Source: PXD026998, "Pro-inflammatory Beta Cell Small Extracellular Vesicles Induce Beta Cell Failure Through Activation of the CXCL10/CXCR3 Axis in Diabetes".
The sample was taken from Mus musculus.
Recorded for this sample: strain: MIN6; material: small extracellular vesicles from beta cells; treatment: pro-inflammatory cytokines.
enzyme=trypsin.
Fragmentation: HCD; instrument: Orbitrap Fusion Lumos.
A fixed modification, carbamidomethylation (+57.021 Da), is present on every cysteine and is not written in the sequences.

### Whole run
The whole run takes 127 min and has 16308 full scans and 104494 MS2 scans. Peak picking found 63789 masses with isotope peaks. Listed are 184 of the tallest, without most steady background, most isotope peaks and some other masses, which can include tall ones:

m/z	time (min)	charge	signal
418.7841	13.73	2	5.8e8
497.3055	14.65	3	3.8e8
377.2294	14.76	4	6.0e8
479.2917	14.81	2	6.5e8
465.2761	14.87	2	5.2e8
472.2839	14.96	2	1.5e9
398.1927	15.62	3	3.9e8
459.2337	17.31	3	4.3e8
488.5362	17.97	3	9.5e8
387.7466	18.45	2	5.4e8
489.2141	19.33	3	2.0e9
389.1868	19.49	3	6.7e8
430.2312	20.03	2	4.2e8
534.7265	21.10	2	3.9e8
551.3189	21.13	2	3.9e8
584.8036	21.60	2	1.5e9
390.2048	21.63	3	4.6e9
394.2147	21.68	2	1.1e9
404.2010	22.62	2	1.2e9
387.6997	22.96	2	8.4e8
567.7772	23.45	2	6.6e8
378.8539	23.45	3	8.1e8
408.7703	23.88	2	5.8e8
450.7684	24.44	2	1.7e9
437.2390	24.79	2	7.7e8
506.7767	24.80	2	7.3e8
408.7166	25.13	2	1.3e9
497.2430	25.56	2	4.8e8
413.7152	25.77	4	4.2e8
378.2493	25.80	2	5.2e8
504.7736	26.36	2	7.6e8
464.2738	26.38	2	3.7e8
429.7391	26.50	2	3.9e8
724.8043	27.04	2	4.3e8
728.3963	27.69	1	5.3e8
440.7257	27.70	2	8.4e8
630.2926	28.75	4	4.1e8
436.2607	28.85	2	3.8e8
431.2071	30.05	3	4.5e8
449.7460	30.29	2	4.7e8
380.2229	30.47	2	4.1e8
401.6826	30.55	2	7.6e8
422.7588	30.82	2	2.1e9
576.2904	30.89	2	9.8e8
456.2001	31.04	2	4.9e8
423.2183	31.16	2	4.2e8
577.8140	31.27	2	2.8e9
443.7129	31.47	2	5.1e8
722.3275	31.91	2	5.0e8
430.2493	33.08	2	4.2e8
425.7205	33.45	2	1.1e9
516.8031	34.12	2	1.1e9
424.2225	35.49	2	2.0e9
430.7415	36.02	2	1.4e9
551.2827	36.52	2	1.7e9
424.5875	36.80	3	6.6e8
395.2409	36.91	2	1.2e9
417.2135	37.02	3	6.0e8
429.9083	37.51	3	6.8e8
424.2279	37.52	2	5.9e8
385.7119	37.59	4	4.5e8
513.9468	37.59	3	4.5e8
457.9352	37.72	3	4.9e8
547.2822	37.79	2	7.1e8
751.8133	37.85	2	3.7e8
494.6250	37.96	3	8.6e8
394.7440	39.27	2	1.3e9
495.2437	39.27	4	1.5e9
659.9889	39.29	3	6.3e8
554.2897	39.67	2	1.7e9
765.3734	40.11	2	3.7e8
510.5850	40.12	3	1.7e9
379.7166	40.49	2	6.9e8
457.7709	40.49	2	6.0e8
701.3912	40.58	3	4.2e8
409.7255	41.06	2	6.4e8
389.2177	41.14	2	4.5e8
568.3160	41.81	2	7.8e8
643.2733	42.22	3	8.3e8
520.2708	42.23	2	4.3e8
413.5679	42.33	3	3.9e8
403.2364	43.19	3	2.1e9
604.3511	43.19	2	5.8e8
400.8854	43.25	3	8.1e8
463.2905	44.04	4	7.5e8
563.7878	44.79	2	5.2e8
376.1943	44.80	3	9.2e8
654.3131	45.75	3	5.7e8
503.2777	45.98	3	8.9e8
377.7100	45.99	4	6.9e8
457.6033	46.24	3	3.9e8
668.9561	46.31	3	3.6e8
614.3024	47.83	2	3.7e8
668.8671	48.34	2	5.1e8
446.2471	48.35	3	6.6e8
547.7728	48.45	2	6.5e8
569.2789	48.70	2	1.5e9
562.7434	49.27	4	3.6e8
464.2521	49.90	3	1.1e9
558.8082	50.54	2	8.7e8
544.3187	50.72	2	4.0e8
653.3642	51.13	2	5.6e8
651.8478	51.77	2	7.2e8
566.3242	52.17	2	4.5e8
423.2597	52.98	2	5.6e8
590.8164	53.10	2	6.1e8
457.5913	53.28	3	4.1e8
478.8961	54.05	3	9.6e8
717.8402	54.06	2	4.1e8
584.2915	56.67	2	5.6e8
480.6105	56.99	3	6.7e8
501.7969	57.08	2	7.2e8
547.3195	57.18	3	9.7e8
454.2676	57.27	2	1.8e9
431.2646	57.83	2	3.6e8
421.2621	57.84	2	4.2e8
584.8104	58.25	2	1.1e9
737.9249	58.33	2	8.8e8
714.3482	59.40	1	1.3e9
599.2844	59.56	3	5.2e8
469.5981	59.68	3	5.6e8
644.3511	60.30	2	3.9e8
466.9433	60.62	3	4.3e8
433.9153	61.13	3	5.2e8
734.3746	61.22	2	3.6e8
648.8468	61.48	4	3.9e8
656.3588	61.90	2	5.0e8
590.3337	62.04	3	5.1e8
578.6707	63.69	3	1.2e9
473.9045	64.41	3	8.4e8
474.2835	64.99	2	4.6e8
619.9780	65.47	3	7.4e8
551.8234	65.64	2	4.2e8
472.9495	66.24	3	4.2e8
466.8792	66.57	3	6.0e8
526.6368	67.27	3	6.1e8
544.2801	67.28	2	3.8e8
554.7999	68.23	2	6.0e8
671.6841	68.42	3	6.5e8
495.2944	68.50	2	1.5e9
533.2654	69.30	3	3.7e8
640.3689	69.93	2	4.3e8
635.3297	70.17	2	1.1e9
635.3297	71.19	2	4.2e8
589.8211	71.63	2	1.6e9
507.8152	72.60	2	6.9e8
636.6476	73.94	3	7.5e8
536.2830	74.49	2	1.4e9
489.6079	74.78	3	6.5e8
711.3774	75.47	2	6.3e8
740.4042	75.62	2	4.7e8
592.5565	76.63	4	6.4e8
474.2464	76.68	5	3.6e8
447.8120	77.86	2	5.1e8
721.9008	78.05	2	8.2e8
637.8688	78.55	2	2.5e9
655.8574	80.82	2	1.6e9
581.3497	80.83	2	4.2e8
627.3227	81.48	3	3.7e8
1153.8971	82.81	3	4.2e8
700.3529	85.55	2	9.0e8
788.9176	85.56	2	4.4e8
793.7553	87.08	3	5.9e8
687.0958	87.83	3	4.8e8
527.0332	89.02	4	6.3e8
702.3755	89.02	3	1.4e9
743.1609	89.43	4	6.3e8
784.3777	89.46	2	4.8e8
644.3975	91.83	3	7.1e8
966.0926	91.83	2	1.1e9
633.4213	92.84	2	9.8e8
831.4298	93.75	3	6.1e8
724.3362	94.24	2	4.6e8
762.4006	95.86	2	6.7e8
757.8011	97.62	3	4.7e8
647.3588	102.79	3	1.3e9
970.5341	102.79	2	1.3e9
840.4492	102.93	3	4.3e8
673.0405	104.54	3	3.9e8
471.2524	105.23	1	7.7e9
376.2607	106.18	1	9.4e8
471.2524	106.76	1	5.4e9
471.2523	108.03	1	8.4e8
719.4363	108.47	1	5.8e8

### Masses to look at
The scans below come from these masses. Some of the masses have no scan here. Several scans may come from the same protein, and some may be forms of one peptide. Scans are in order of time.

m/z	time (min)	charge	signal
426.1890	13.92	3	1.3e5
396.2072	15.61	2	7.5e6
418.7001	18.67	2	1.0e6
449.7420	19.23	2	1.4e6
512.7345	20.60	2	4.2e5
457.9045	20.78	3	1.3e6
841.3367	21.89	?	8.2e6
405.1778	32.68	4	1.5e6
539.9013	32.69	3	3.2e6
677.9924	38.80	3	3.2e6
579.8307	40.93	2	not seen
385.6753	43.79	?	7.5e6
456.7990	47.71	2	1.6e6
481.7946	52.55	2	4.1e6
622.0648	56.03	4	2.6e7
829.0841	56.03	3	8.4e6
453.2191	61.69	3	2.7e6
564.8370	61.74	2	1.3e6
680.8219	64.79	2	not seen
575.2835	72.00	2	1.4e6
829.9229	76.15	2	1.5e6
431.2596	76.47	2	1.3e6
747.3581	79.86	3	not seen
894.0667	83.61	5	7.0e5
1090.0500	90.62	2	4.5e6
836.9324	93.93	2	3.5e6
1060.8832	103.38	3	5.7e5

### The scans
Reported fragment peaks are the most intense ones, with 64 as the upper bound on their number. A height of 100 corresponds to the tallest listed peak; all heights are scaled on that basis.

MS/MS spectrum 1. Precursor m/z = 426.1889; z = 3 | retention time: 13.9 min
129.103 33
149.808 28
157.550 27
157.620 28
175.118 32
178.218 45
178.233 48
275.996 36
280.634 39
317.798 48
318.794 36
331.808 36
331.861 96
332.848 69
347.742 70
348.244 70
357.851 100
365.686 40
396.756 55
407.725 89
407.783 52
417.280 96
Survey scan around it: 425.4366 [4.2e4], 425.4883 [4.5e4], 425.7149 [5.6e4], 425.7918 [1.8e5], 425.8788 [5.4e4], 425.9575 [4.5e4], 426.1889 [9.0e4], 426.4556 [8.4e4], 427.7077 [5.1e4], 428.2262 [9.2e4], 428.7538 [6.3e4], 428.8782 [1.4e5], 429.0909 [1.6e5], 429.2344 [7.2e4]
Match: no reliable match

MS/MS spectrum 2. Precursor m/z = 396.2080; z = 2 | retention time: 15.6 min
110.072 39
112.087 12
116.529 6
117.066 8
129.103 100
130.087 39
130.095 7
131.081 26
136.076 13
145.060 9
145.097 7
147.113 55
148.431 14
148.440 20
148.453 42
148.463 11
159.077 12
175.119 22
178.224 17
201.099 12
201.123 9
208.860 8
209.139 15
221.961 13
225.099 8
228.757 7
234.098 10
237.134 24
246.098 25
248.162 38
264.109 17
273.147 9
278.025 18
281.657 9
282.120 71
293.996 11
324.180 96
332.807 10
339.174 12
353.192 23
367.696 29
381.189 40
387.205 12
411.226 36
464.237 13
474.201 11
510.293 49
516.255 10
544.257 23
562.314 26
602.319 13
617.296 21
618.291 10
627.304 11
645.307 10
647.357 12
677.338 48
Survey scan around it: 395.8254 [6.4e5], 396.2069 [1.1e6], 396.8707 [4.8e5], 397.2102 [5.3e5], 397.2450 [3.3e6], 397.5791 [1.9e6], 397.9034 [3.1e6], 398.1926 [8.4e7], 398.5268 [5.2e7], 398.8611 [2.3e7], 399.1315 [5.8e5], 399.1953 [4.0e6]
Match: GSHVYTK 0.99
Ions assigned: 110.072 (Imm-H) | 117.066 (a2) | 129.103 (y1-H2O) | 130.087 (y1-NH3) | 136.076 (Imm-Y) | 145.060 (b2) | 147.113 (y1) | 209.139 (int HV-CO) | 225.099 (int SH) | 237.134 (int HV) | 248.162 (y2) | 264.109 (b3-H2O) | 282.120 (b3) | 324.180 (y5^2) | 353.192 (a4) | 367.696 (y6^2) | 381.189 (b4) | 387.205 (precursor-H2O^2) | 411.226 (y3) | 510.293 (y4) | 516.255 (a5) | 544.257 (b5) | 645.307 (b6) | 647.357 (y5)

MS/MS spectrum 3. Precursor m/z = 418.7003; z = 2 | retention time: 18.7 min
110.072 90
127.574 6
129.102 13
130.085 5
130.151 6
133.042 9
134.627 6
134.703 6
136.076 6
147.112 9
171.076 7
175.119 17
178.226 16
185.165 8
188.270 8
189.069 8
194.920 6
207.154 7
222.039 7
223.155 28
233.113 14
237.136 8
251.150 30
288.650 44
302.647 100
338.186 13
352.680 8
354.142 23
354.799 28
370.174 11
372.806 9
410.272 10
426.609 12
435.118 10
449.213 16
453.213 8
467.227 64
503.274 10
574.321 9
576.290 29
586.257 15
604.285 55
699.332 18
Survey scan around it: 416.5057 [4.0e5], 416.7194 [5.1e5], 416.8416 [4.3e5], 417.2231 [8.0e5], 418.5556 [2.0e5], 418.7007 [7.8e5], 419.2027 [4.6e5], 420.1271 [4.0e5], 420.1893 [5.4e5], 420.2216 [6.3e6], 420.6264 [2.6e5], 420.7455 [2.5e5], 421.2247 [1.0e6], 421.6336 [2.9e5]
Match: HLSEHVD 0.95
Protein: Gamma-tubulin complex component 2 (Tubgcp2, Q921G8)
Ions assigned: 110.072 (Imm-H) | 223.155 (a2) | 233.113 (y2) | 237.136 (int HV) | 251.150 (b2) | 302.647 (b5^2) | 338.186 (b3) | 354.142 (int SEH) | 370.174 (y3) | 449.213 (b4-H2O) | 453.213 (int SEHV) | 467.227 (b4) | 576.290 (a5) | 604.285 (b5) | 699.332 (y6)

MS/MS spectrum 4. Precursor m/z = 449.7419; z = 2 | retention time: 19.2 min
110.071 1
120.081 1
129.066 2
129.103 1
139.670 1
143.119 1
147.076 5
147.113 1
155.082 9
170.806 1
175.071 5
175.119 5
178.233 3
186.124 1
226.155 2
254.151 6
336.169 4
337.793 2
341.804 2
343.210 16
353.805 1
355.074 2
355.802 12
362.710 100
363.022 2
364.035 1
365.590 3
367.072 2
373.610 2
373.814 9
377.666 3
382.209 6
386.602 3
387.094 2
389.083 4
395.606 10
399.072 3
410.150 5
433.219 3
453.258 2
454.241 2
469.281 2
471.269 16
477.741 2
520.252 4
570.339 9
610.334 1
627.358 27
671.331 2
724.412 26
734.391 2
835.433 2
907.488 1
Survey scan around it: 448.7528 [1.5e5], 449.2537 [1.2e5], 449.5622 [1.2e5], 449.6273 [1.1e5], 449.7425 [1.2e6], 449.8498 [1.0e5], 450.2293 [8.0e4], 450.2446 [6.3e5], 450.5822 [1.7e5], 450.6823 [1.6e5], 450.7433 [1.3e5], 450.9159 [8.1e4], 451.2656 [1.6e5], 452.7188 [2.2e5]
Match: SSPGVQPAR 0.99
Ions assigned: 147.076 (a2) | 155.082 (int PG) | 175.071 (b2) | 175.119 (y1) | 254.151 (int PGV) | 343.210 (y3) | 362.710 (y7^2) | 382.209 (int PGVQ) | 453.258 (y4-H2O) | 454.241 (y4-NH3) | 471.269 (y4) | 570.339 (y5) | 610.334 (y6-NH3) | 627.358 (y6) | 724.412 (y7)

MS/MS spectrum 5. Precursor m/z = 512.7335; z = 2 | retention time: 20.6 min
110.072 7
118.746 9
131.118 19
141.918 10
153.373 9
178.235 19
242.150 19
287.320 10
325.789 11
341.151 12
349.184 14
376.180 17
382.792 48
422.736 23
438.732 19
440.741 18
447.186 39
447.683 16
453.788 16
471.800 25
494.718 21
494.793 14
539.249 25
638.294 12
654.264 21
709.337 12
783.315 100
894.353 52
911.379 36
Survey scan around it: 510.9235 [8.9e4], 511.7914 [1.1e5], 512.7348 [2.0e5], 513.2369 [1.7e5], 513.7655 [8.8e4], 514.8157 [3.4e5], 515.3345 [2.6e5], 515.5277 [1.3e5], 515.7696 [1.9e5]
Match: IQEDYNDK 0.99
Protein: Gamma-tubulin complex component 2 (Tubgcp2, Q921G8)
Ions assigned: 242.150 (b2) | 376.180 (y3) | 447.186 (y7-H2O^2) | 447.683 (y7-NH3^2) | 539.249 (y4) | 654.264 (y5) | 783.315 (y6) | 894.353 (y7-NH3) | 911.379 (y7)

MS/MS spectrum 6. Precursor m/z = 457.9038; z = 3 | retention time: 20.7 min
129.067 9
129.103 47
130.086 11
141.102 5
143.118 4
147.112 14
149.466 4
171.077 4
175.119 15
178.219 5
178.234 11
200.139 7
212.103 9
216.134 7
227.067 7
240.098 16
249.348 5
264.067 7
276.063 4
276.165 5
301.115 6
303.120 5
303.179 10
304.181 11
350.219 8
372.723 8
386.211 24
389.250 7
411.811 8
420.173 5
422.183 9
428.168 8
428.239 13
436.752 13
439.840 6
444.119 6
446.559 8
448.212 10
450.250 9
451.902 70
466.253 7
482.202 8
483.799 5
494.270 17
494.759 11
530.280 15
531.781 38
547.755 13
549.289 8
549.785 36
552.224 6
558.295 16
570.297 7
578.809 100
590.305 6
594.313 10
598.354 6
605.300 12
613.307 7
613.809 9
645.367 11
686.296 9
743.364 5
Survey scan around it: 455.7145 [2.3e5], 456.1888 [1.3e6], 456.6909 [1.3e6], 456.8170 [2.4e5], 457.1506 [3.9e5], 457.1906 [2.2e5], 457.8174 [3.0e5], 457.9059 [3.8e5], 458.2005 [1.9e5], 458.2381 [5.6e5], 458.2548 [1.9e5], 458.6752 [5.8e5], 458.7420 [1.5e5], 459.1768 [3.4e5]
Match: QQQDQVDRNIK 0.85; something unlisted 0.15
Protein: Non-POU domain-containing octamer-binding protein (Nono, Q99K48)
Ions assigned: 129.103 (y1-H2O) | 130.086 (y1-NH3) | 147.112 (y1) | 240.098 (b2-NH3) | 372.723 (y6^2) | 428.239 (y7-NH3^2) | 436.752 (y7^2) | 451.902 (precursor-H2O^3) | 482.202 (b4-H2O) | 494.270 (y8^2) | 547.755 (b9-H2O^2) | 549.289 (y9-H2O^2) | 549.785 (y9-NH3^2) | 558.295 (y9^2) | 613.307 (b10^2) | 613.809 (y10-NH3^2) | 645.367 (y5)

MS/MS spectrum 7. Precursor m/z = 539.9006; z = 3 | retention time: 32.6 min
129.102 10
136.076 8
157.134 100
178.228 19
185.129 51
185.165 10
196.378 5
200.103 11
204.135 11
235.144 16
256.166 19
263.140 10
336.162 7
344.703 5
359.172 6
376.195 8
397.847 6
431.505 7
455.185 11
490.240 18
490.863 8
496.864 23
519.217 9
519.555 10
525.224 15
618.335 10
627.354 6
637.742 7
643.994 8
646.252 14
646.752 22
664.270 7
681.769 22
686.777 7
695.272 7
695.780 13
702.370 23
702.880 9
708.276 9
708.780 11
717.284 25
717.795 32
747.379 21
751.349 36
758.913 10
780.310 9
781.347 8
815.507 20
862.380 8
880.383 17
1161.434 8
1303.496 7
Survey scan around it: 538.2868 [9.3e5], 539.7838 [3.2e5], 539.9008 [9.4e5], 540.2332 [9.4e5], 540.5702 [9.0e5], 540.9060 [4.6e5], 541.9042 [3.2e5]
Match: ALAAGGYDVEKNNSR with an iron(III) ion in place of three protons (+52.911 Da); the site is not settled 0.90
Protein: Histone H1.5 (H1-5, P43276)
Ions assigned: 136.076 (Imm-Y) | 157.134 (a2) | 185.129 (b2) | 200.103 (int AAG) | 256.166 (b3) | 359.172 (y3-NH3) | 376.195 (y3) | 490.240 (y4) | 618.335 (y5) | 637.742 (y11-NH3^2) | 646.252 (y11^2) | 646.752 (y11^2 iso1) | 681.769 (y12^2) | 708.276 (y13-H2O^2) | 708.780 (y13-NH3^2) | 717.284 (y13^2) | 747.379 (y6)

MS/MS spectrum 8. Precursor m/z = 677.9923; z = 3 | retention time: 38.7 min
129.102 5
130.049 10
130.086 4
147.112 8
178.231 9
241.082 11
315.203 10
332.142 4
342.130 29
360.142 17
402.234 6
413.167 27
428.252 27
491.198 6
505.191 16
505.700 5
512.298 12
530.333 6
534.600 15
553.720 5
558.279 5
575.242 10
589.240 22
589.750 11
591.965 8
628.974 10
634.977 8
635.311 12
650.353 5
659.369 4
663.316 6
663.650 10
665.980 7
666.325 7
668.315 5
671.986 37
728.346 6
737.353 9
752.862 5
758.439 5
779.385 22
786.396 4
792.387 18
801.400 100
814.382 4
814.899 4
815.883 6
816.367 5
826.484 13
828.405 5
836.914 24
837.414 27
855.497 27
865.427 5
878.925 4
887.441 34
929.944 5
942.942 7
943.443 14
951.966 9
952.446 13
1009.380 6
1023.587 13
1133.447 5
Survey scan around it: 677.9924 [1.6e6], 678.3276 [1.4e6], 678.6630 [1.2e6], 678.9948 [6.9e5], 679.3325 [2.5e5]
Match: S[Phospho]ETAPAETAAPAPVEKSPAK 0.75; SET[Phospho]APAETAAPAPVEKSPAK 0.05; something unlisted 0.20
Protein: Histone H1.5 (H1-5, P43276), if the peptide is right
Ions assigned under the best match: 129.102 (y1-H2O) | 130.086 (y1-NH3) | 147.112 (y1) | 315.203 (y3) | 402.234 (y4) | 428.252 (y8^2) | 512.298 (y10^2) | 530.333 (y5) | 659.369 (y6) | 671.986 (precursor-H2O^3) | 758.439 (y7) | 815.883 (b16^2) | 855.497 (y8) | 943.443 (b19^2) | 1009.380 (b10) | 1023.587 (y10)

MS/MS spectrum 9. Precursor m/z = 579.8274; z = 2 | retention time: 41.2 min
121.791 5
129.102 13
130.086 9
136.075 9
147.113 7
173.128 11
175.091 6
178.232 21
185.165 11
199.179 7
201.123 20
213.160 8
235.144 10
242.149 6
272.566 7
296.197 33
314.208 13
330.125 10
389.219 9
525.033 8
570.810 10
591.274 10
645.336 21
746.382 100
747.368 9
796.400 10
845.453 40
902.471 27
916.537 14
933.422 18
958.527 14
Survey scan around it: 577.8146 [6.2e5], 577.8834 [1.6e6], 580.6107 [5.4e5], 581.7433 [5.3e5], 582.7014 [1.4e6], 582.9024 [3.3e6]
Match: LSLVTGQAGQGK 0.99
Protein: Telomerase protein component 1 (Tep1, P97499)
Ions assigned: 129.102 (y1-H2O) | 130.086 (y1-NH3) | 147.113 (y1) | 173.128 (a2) | 185.165 (int LV-CO) | 201.123 (b2) | 213.160 (int LV) | 296.197 (b3-H2O) | 314.208 (b3) | 389.219 (y4) | 645.336 (y7) | 746.382 (y8) | 845.453 (y9) | 958.527 (y10)

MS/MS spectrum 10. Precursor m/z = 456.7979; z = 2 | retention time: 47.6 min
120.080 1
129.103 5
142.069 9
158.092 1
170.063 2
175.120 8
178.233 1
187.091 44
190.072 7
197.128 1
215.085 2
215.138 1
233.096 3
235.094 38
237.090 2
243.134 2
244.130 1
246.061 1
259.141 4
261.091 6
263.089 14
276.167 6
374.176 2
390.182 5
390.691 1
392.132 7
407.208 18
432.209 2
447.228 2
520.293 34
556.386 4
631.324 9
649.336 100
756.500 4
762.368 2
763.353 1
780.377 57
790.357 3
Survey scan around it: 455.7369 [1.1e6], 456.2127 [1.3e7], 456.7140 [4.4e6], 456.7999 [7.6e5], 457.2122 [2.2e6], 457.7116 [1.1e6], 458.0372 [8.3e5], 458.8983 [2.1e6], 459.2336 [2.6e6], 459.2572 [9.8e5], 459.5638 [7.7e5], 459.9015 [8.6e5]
Match: GVSLPALKK 0.35; something unlisted 0.65
Protein: Histone H1.5 (H1-5, P43276), if the peptide is right
Ions assigned: 129.103 (a2) | 244.130 (b3) | 556.386 (y5) | 756.500 (y7)

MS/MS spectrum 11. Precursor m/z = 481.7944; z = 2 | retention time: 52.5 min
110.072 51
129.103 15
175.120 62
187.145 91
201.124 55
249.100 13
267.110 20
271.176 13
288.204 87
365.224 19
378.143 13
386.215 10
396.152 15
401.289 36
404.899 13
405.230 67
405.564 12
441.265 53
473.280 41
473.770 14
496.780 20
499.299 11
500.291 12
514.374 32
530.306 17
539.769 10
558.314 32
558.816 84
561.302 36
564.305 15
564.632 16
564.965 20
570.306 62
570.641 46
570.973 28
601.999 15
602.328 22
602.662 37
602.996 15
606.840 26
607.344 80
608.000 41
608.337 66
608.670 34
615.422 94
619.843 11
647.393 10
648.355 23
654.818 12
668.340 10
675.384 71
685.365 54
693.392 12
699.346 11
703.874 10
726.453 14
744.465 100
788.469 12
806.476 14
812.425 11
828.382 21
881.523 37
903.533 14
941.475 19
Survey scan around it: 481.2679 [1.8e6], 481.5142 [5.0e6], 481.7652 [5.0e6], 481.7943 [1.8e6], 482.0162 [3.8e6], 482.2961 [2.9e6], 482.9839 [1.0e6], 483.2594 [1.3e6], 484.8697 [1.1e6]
Match: RIYLELR 0.90
Protein: Acidic leucine-rich nuclear phosphoprotein 32 family member A (Anp32a, O35381)
Ions assigned: 175.120 (y1) | 271.176 (y2-NH3) | 288.204 (y2) | 473.280 (precursor-NH3^2) | 647.393 (a5) | 675.384 (b5) | 693.392 (y5) | 788.469 (b6) | 806.476 (y6)

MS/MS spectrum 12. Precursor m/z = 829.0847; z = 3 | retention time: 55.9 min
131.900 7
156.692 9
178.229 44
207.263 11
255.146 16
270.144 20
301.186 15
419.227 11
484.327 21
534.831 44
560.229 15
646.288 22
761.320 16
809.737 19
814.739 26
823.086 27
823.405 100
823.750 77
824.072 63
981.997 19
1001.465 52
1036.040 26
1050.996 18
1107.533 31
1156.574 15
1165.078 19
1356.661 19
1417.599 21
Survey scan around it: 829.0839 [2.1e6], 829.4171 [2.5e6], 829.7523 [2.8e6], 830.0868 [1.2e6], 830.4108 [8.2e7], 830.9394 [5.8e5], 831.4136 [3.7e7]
Match: REECSVPVCGQDRVTVEVIPR 0.90
Ions assigned: 255.146 (y2-NH3) | 484.327 (y4) | 534.831 (y9^2) | 761.320 (b6) | 823.086 (precursor-H2O^3) | 823.405 (precursor-NH3^3) | 1001.465 (b17^2) | 1036.040 (y18^2) | 1050.996 (b18^2) | 1107.533 (b19^2) | 1156.574 (y20-NH3^2) | 1165.078 (y20^2) | 1417.599 (b12)

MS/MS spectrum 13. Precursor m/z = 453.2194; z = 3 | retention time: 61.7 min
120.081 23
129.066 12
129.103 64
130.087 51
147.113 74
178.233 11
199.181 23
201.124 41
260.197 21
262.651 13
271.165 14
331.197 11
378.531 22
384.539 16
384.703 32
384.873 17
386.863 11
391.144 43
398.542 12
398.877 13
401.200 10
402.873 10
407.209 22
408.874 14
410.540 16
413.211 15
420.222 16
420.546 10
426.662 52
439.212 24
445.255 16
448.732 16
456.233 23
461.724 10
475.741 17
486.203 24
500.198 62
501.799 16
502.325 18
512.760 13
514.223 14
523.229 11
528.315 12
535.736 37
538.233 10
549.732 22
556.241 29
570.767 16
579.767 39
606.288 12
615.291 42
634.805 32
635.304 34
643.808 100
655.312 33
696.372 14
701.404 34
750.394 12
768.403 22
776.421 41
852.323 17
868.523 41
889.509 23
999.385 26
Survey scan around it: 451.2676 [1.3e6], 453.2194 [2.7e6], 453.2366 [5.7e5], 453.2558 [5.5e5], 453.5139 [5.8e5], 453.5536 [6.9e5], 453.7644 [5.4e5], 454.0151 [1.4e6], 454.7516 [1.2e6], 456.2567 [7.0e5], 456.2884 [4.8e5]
Match: AGALNSNDAFVLK, carrying a calcium ion in place of two protons (+37.947 Da) at an undetermined site 0.90
Ions assigned: 120.081 (Imm-F) | 129.066 (b2) | 129.103 (y1-H2O) | 130.087 (y1-NH3) | 147.113 (y1) | 260.197 (y2) | 514.223 (y9-H2O^2) | 523.229 (y9^2) | 570.767 (y10-H2O^2) | 579.767 (y10^2) | 606.288 (y11-H2O^2) | 615.291 (y11^2) | 634.805 (y12-H2O^2) | 635.304 (y12-NH3^2) | 643.808 (y12^2) | 852.323 (b9) | 999.385 (b10)

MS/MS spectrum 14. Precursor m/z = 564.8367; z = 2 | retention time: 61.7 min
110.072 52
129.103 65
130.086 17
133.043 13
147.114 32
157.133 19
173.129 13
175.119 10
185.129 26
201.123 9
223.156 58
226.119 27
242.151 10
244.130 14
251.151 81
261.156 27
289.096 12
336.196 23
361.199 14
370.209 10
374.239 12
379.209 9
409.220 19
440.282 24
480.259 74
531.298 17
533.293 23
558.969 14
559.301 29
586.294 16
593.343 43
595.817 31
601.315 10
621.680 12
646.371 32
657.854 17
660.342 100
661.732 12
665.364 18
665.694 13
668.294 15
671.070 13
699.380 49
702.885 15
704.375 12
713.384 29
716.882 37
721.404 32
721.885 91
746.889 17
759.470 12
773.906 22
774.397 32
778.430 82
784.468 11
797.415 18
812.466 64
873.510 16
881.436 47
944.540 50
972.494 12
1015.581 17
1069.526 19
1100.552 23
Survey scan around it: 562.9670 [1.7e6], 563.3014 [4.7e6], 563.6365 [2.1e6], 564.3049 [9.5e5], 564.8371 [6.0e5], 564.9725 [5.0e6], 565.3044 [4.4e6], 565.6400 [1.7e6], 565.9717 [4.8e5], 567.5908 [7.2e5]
Match: LAANLIAIDSK 0.90
Ions assigned: 129.103 (y1-H2O) | 130.086 (y1-NH3) | 147.114 (y1) | 157.133 (a2) | 185.129 (b2) | 370.209 (b4) | 533.293 (y5) | 646.371 (y6) | 759.470 (y7) | 873.510 (y8) | 944.540 (y9) | 1015.581 (y10)

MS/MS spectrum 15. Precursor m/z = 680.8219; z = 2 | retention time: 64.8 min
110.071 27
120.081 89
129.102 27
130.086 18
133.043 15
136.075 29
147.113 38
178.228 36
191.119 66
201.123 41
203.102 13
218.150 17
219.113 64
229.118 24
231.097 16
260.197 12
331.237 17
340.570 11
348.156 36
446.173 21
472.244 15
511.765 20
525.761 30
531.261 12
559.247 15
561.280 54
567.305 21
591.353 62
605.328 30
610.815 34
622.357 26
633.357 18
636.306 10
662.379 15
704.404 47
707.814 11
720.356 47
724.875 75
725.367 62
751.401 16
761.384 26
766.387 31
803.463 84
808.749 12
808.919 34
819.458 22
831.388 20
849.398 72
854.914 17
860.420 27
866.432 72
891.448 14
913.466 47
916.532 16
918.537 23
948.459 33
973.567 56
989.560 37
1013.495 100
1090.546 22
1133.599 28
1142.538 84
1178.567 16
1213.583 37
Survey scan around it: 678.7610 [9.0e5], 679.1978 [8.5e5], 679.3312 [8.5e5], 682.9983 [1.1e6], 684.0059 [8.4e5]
Match: FAEFDEYQLAK 0.90
Protein: Telomerase protein component 1 (Tep1, P97499)
Ions assigned: 120.081 (Imm-F) | 129.102 (y1-H2O) | 130.086 (y1-NH3) | 136.075 (Imm-Y) | 147.113 (y1) | 191.119 (a2) | 201.123 (y2-NH3) | 218.150 (y2) | 219.113 (b2) | 331.237 (y3) | 348.156 (b3) | 605.328 (y5-NH3) | 622.357 (y5) | 751.401 (y6) | 849.398 (y7-NH3) | 866.432 (y7) | 1013.495 (y8) | 1142.538 (y9) | 1213.583 (y10)
Probably mixed in: SRPQPAEFHAVLDPAYIK, 3+, precursor 680.36. Ions: 260.197 (y2) | 591.353 (y5) | 766.387 (b7) | 819.458 (y7) | 918.537 (y8)

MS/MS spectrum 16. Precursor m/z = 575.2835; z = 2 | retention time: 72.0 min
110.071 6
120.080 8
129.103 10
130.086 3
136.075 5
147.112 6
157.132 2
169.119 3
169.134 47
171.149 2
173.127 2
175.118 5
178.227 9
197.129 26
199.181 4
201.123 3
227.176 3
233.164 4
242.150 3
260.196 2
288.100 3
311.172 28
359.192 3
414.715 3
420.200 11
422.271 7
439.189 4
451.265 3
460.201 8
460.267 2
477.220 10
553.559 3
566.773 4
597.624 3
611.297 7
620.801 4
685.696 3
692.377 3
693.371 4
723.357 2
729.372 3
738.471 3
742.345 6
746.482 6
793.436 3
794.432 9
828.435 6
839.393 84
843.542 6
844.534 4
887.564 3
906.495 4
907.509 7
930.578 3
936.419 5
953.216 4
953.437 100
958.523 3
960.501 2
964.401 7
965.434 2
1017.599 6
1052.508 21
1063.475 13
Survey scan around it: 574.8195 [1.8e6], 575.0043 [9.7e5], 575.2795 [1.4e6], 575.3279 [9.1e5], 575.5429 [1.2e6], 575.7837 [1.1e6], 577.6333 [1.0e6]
Match: PVNPMCIYR 0.99
Ions assigned: 136.075 (Imm-Y) | 169.134 (a2) | 175.118 (y1) | 197.129 (b2) | 311.172 (b3) | 420.200 (y6^2) | 451.265 (y3) | 477.220 (y7^2) | 566.773 (precursor-NH3^2) | 611.297 (y4) | 742.345 (y5) | 839.393 (y6) | 936.419 (y7-NH3) | 953.437 (y7) | 1052.508 (y8)

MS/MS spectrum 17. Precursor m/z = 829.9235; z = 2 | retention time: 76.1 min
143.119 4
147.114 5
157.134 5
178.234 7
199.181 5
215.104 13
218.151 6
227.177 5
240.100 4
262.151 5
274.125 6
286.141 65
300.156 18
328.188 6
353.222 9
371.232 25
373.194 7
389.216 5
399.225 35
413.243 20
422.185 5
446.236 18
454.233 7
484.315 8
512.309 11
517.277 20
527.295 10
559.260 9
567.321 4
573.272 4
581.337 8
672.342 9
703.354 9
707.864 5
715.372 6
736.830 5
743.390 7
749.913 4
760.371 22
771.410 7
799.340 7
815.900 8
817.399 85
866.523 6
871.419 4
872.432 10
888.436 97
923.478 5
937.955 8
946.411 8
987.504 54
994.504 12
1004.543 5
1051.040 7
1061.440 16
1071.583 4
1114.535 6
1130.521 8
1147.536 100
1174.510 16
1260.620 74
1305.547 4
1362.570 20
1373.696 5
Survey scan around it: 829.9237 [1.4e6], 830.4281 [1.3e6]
Match: VDAILCVAGGWAGGNAK 0.99
Protein: Dihydropteridine reductase (Qdpr, Q8BVI4)
Ions assigned: 147.114 (y1) | 199.181 (int IL-CO) | 215.104 (b2) | 218.151 (y2) | 227.177 (int IL) | 274.125 (int LC) | 286.141 (b3) | 300.156 (int DAI) | 371.232 (a4) | 373.194 (int LCV) | 389.216 (y4) | 399.225 (b4) | 413.243 (int DAIL) | 446.236 (y5) | 484.315 (a5) | 512.309 (b5) | 517.277 (y6) | 672.342 (b6) | 703.354 (y7) | 760.371 (y8) | 771.410 (b7) | 817.399 (y9) | 888.436 (y10) | 987.504 (y11) | 1147.536 (y12) | 1260.620 (y13) | 1373.696 (y14)
Probably mixed in: AVQGMLDFDYVCSR, 2+, precursor 830.88. Ions: 262.151 (y2) | 422.185 (y3) | 799.340 (y6) | 946.411 (y7) | 1061.440 (y8)

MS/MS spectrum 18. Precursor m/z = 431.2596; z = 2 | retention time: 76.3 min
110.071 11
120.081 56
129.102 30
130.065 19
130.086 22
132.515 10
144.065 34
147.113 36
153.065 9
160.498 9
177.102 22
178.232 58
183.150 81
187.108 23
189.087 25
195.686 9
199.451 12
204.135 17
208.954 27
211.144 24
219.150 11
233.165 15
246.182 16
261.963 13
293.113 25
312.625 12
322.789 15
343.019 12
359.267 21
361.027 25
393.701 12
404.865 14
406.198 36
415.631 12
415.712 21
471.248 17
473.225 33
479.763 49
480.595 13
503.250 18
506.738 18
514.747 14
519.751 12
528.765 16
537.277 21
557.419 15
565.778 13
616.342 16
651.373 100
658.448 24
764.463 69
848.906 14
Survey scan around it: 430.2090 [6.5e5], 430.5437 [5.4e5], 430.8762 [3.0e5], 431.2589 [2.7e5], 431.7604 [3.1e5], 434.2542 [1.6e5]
Match: EYLPLVK 0.50; something unlisted 0.50
Protein: A disintegrin and metalloproteinase with thrombospondin motifs 20 (Adamts20, P59511), if the peptide is right
Ions assigned: 129.102 (y1-H2O) | 130.086 (y1-NH3) | 147.113 (y1) | 246.182 (y2) | 293.113 (b2) | 359.267 (y3) | 406.198 (b3) | 503.250 (b4) | 616.342 (b5)

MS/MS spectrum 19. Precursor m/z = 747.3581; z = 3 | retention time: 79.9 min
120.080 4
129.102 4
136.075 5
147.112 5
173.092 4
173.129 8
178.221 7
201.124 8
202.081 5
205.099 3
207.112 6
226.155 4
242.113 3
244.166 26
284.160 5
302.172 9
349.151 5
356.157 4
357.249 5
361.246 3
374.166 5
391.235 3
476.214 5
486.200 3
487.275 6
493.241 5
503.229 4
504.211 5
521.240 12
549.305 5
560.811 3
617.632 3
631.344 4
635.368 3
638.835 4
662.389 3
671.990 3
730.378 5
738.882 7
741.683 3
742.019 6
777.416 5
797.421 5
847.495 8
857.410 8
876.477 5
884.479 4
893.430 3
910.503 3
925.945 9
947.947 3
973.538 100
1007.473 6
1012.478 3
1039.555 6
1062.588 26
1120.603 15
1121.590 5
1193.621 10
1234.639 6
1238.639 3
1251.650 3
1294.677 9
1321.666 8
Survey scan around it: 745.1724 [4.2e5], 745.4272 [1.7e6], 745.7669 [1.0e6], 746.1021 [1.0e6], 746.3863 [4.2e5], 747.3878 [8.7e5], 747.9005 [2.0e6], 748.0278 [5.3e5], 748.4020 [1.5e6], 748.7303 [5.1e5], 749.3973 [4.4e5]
Match: SFNYTGDSQAQELCLYLTK as its M+2 isotope 0.85; something unlisted 0.15
Protein: Gamma-tubulin complex component 2 (Tubgcp2, Q921G8)
Ions assigned: 120.080 (Imm-F) | 129.102 (y1-H2O) | 136.075 (Imm-Y) | 147.112 (y1) | 207.112 (a2) | 349.151 (b3) | 361.246 (y3) | 797.421 (y6) | 910.503 (y7) | 1039.555 (y8) | 1238.639 (y10)

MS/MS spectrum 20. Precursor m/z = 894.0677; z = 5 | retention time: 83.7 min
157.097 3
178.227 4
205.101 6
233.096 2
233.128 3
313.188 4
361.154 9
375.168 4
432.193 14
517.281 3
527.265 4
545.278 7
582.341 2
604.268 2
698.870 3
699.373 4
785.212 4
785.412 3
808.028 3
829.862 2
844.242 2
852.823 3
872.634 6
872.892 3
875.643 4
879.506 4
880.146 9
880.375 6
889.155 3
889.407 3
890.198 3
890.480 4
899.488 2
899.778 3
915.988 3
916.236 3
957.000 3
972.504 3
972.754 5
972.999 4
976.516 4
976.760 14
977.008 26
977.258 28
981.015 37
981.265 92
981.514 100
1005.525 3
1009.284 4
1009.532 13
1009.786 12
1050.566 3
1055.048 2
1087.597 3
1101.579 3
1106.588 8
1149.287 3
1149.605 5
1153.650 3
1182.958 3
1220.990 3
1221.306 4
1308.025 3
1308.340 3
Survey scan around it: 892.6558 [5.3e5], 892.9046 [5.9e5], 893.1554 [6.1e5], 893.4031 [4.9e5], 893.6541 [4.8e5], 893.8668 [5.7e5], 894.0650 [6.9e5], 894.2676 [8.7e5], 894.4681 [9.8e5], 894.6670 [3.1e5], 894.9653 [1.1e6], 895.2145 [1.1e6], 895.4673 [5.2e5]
Match: TMQALPYNTQGNSNNYLHLSVPRVELKPGETLNVNFHLR as its M+1 isotope 0.80; something unlisted 0.20
Ions assigned: 205.101 (a2) | 233.096 (b2) | 361.154 (b3) | 432.193 (b4) | 517.281 (a5) | 527.265 (b5-H2O) | 545.278 (b5) | 698.870 (y12^2) | 699.373 (y12^2 iso1) | 899.488 (y7) | 1087.597 (y28^3) | 1106.588 (y29^3) | 1149.287 (y30^3) | 1182.958 (y31^3) | 1220.990 (y32^3)

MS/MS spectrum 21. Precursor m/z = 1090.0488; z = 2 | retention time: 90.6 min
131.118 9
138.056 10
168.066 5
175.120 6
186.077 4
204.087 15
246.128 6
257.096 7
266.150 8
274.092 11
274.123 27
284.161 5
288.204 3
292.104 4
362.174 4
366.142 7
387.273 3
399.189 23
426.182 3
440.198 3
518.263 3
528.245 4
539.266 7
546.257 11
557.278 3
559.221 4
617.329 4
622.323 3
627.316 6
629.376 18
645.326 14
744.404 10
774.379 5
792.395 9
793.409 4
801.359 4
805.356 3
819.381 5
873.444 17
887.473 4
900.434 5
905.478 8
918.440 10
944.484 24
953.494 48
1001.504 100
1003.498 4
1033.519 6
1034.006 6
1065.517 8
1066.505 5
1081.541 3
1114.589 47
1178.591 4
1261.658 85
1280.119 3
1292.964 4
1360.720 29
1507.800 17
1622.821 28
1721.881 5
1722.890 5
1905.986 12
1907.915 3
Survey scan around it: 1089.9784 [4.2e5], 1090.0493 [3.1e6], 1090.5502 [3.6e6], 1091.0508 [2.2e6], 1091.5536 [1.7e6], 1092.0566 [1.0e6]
Match: FETEQALRMSVEADINGLR 0.30; APPPRGGIGAGARDSTSQCAPR 0.20; something unlisted 0.50
Protein: Keratin, type I cytoskeletal 17 (Krt17, Q9QWL7) (or a close relative), a common contaminant, if the peptide is right
Ions assigned under the best match: 175.120 (y1) | 288.204 (y2) | 819.381 (b7) | 887.473 (y8) | 1081.541 (precursor-NH3^2) | 1360.720 (y12)

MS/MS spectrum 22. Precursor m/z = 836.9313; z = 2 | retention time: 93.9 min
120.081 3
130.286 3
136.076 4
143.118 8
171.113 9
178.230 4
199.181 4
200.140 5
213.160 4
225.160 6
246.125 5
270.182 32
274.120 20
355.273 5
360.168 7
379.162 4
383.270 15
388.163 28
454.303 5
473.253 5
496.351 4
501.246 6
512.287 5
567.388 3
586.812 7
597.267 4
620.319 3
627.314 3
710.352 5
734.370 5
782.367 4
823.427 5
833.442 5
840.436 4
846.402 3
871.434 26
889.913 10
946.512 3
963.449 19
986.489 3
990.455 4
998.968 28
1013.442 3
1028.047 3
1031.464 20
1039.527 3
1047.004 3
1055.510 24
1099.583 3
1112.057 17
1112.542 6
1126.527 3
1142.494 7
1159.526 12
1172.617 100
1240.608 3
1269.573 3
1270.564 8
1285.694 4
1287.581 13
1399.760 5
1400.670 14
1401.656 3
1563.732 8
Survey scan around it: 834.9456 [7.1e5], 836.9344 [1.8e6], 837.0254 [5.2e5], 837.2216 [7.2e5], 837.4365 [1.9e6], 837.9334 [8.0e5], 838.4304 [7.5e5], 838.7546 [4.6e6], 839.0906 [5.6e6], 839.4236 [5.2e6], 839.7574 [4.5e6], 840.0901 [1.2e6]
Match: SWNIPELVNMGVWK 0.99
Ions assigned: 246.125 (a2) | 274.120 (b2) | 360.168 (a3) | 388.163 (b3) | 473.253 (a4) | 501.246 (b4) | 586.812 (y10^2) | 620.319 (y5) | 734.370 (y6) | 833.442 (y7) | 840.436 (b7) | 946.512 (y8) | 1172.617 (y10) | 1285.694 (y11) | 1399.760 (y12)

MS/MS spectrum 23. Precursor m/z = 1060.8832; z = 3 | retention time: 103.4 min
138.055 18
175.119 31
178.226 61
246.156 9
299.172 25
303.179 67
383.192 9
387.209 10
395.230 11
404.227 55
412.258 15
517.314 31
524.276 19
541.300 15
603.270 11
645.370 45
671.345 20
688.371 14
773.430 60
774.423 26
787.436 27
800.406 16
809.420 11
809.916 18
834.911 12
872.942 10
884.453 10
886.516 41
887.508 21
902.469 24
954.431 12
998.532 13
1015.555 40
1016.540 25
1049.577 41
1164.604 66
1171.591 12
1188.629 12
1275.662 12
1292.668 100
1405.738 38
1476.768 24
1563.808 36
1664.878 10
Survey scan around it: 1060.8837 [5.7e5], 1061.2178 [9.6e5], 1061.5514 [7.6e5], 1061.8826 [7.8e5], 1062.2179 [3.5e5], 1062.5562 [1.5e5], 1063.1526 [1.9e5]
Match: QGLLEFVDITATNNTSAIQDYLQQLTGAR 0.99
Protein: Glutaredoxin-1 (Glrx, Q9QUH0)
Ions assigned: 175.119 (y1) | 246.156 (y2) | 299.172 (b3) | 303.179 (y3) | 395.230 (b4-NH3) | 404.227 (y4) | 412.258 (b4) | 517.314 (y5) | 524.276 (b5-NH3) | 541.300 (b5) | 645.370 (y6) | 671.345 (b6-NH3) | 688.371 (b6) | 773.430 (y7) | 787.436 (b7) | 884.453 (b8-H2O) | 886.516 (y8) | 902.469 (b8) | 998.532 (b9-NH3) | 1015.555 (b9) | 1049.577 (y9) | 1164.604 (y10) | 1292.668 (y11) | 1405.738 (y12) | 1476.768 (y13) | 1563.808 (y14) | 1664.878 (y15)

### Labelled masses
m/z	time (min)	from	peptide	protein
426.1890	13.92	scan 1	no label	-
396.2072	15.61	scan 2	GSHVYTK	-
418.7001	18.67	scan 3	HLSEHVD	Tubgcp2
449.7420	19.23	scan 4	SSPGVQPAR	-
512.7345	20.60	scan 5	IQEDYNDK	Tubgcp2
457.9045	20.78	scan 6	QQQDQVDRNIK	Nono
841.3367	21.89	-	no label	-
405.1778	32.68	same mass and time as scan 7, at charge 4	ALAAGGYDVEKNNSR with an iron(III) ion in place of three protons (+52.911 Da); the site is not settled	H1-5
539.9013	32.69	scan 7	ALAAGGYDVEKNNSR plus an iron(III) ion in place of three protons (+52.911 Da), site not determined	H1-5
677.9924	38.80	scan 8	S[Phospho]ETAPAETAAPAPVEKSPAK (uncertain)	H1-5, if the peptide is right
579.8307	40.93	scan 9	LSLVTGQAGQGK	Tep1
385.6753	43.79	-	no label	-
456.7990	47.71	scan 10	GVSLPALKK (only a guess)	H1-5, if the peptide is right
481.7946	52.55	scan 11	RIYLELR	Anp32a
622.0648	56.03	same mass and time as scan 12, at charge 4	REECSVPVCGQDRVTVEVIPR	-
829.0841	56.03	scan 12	REECSVPVCGQDRVTVEVIPR	-
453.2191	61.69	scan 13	AGALNSNDAFVLK + a calcium ion in place of two protons (+37.947 Da) (site open)	-
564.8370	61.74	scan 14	LAANLIAIDSK	-
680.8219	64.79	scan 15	FAEFDEYQLAK	Tep1
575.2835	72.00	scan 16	PVNPMCIYR	-
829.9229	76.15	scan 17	VDAILCVAGGWAGGNAK	Qdpr
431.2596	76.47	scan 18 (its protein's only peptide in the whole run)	EYLPLVK (uncertain)	Adamts20, if the peptide is right (rests on one peptide)
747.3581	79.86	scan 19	SFNYTGDSQAQELCLYLTK as its M+2 isotope	Tubgcp2
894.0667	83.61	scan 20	TMQALPYNTQGNSNNYLHLSVPRVELKPGETLNVNFHLR as its M+1 isotope (uncertain)	-
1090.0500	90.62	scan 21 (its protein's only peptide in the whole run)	FETEQALRMSVEADINGLR (only a guess)	Krt17 (or a close relative), a contaminant, if the peptide is right (rests on one peptide)
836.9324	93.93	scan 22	SWNIPELVNMGVWK	-
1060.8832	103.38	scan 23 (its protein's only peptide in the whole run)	QGLLEFVDITATNNTSAIQDYLQQLTGAR	Glrx (rests on one peptide)

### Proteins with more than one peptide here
- Scans 3, 5 and 19: 3 peptides of Gamma-tubulin complex component 2 (Tubgcp2, Q921G8). These scans cover residues 363-381, 419-426 and 807-813 of its 905 residues.
- Scans 9 and 15: 2 peptides of Telomerase protein component 1 (Tep1, P97499). These scans cover residues 373-383 and 1172-1183 of its 2629 residues.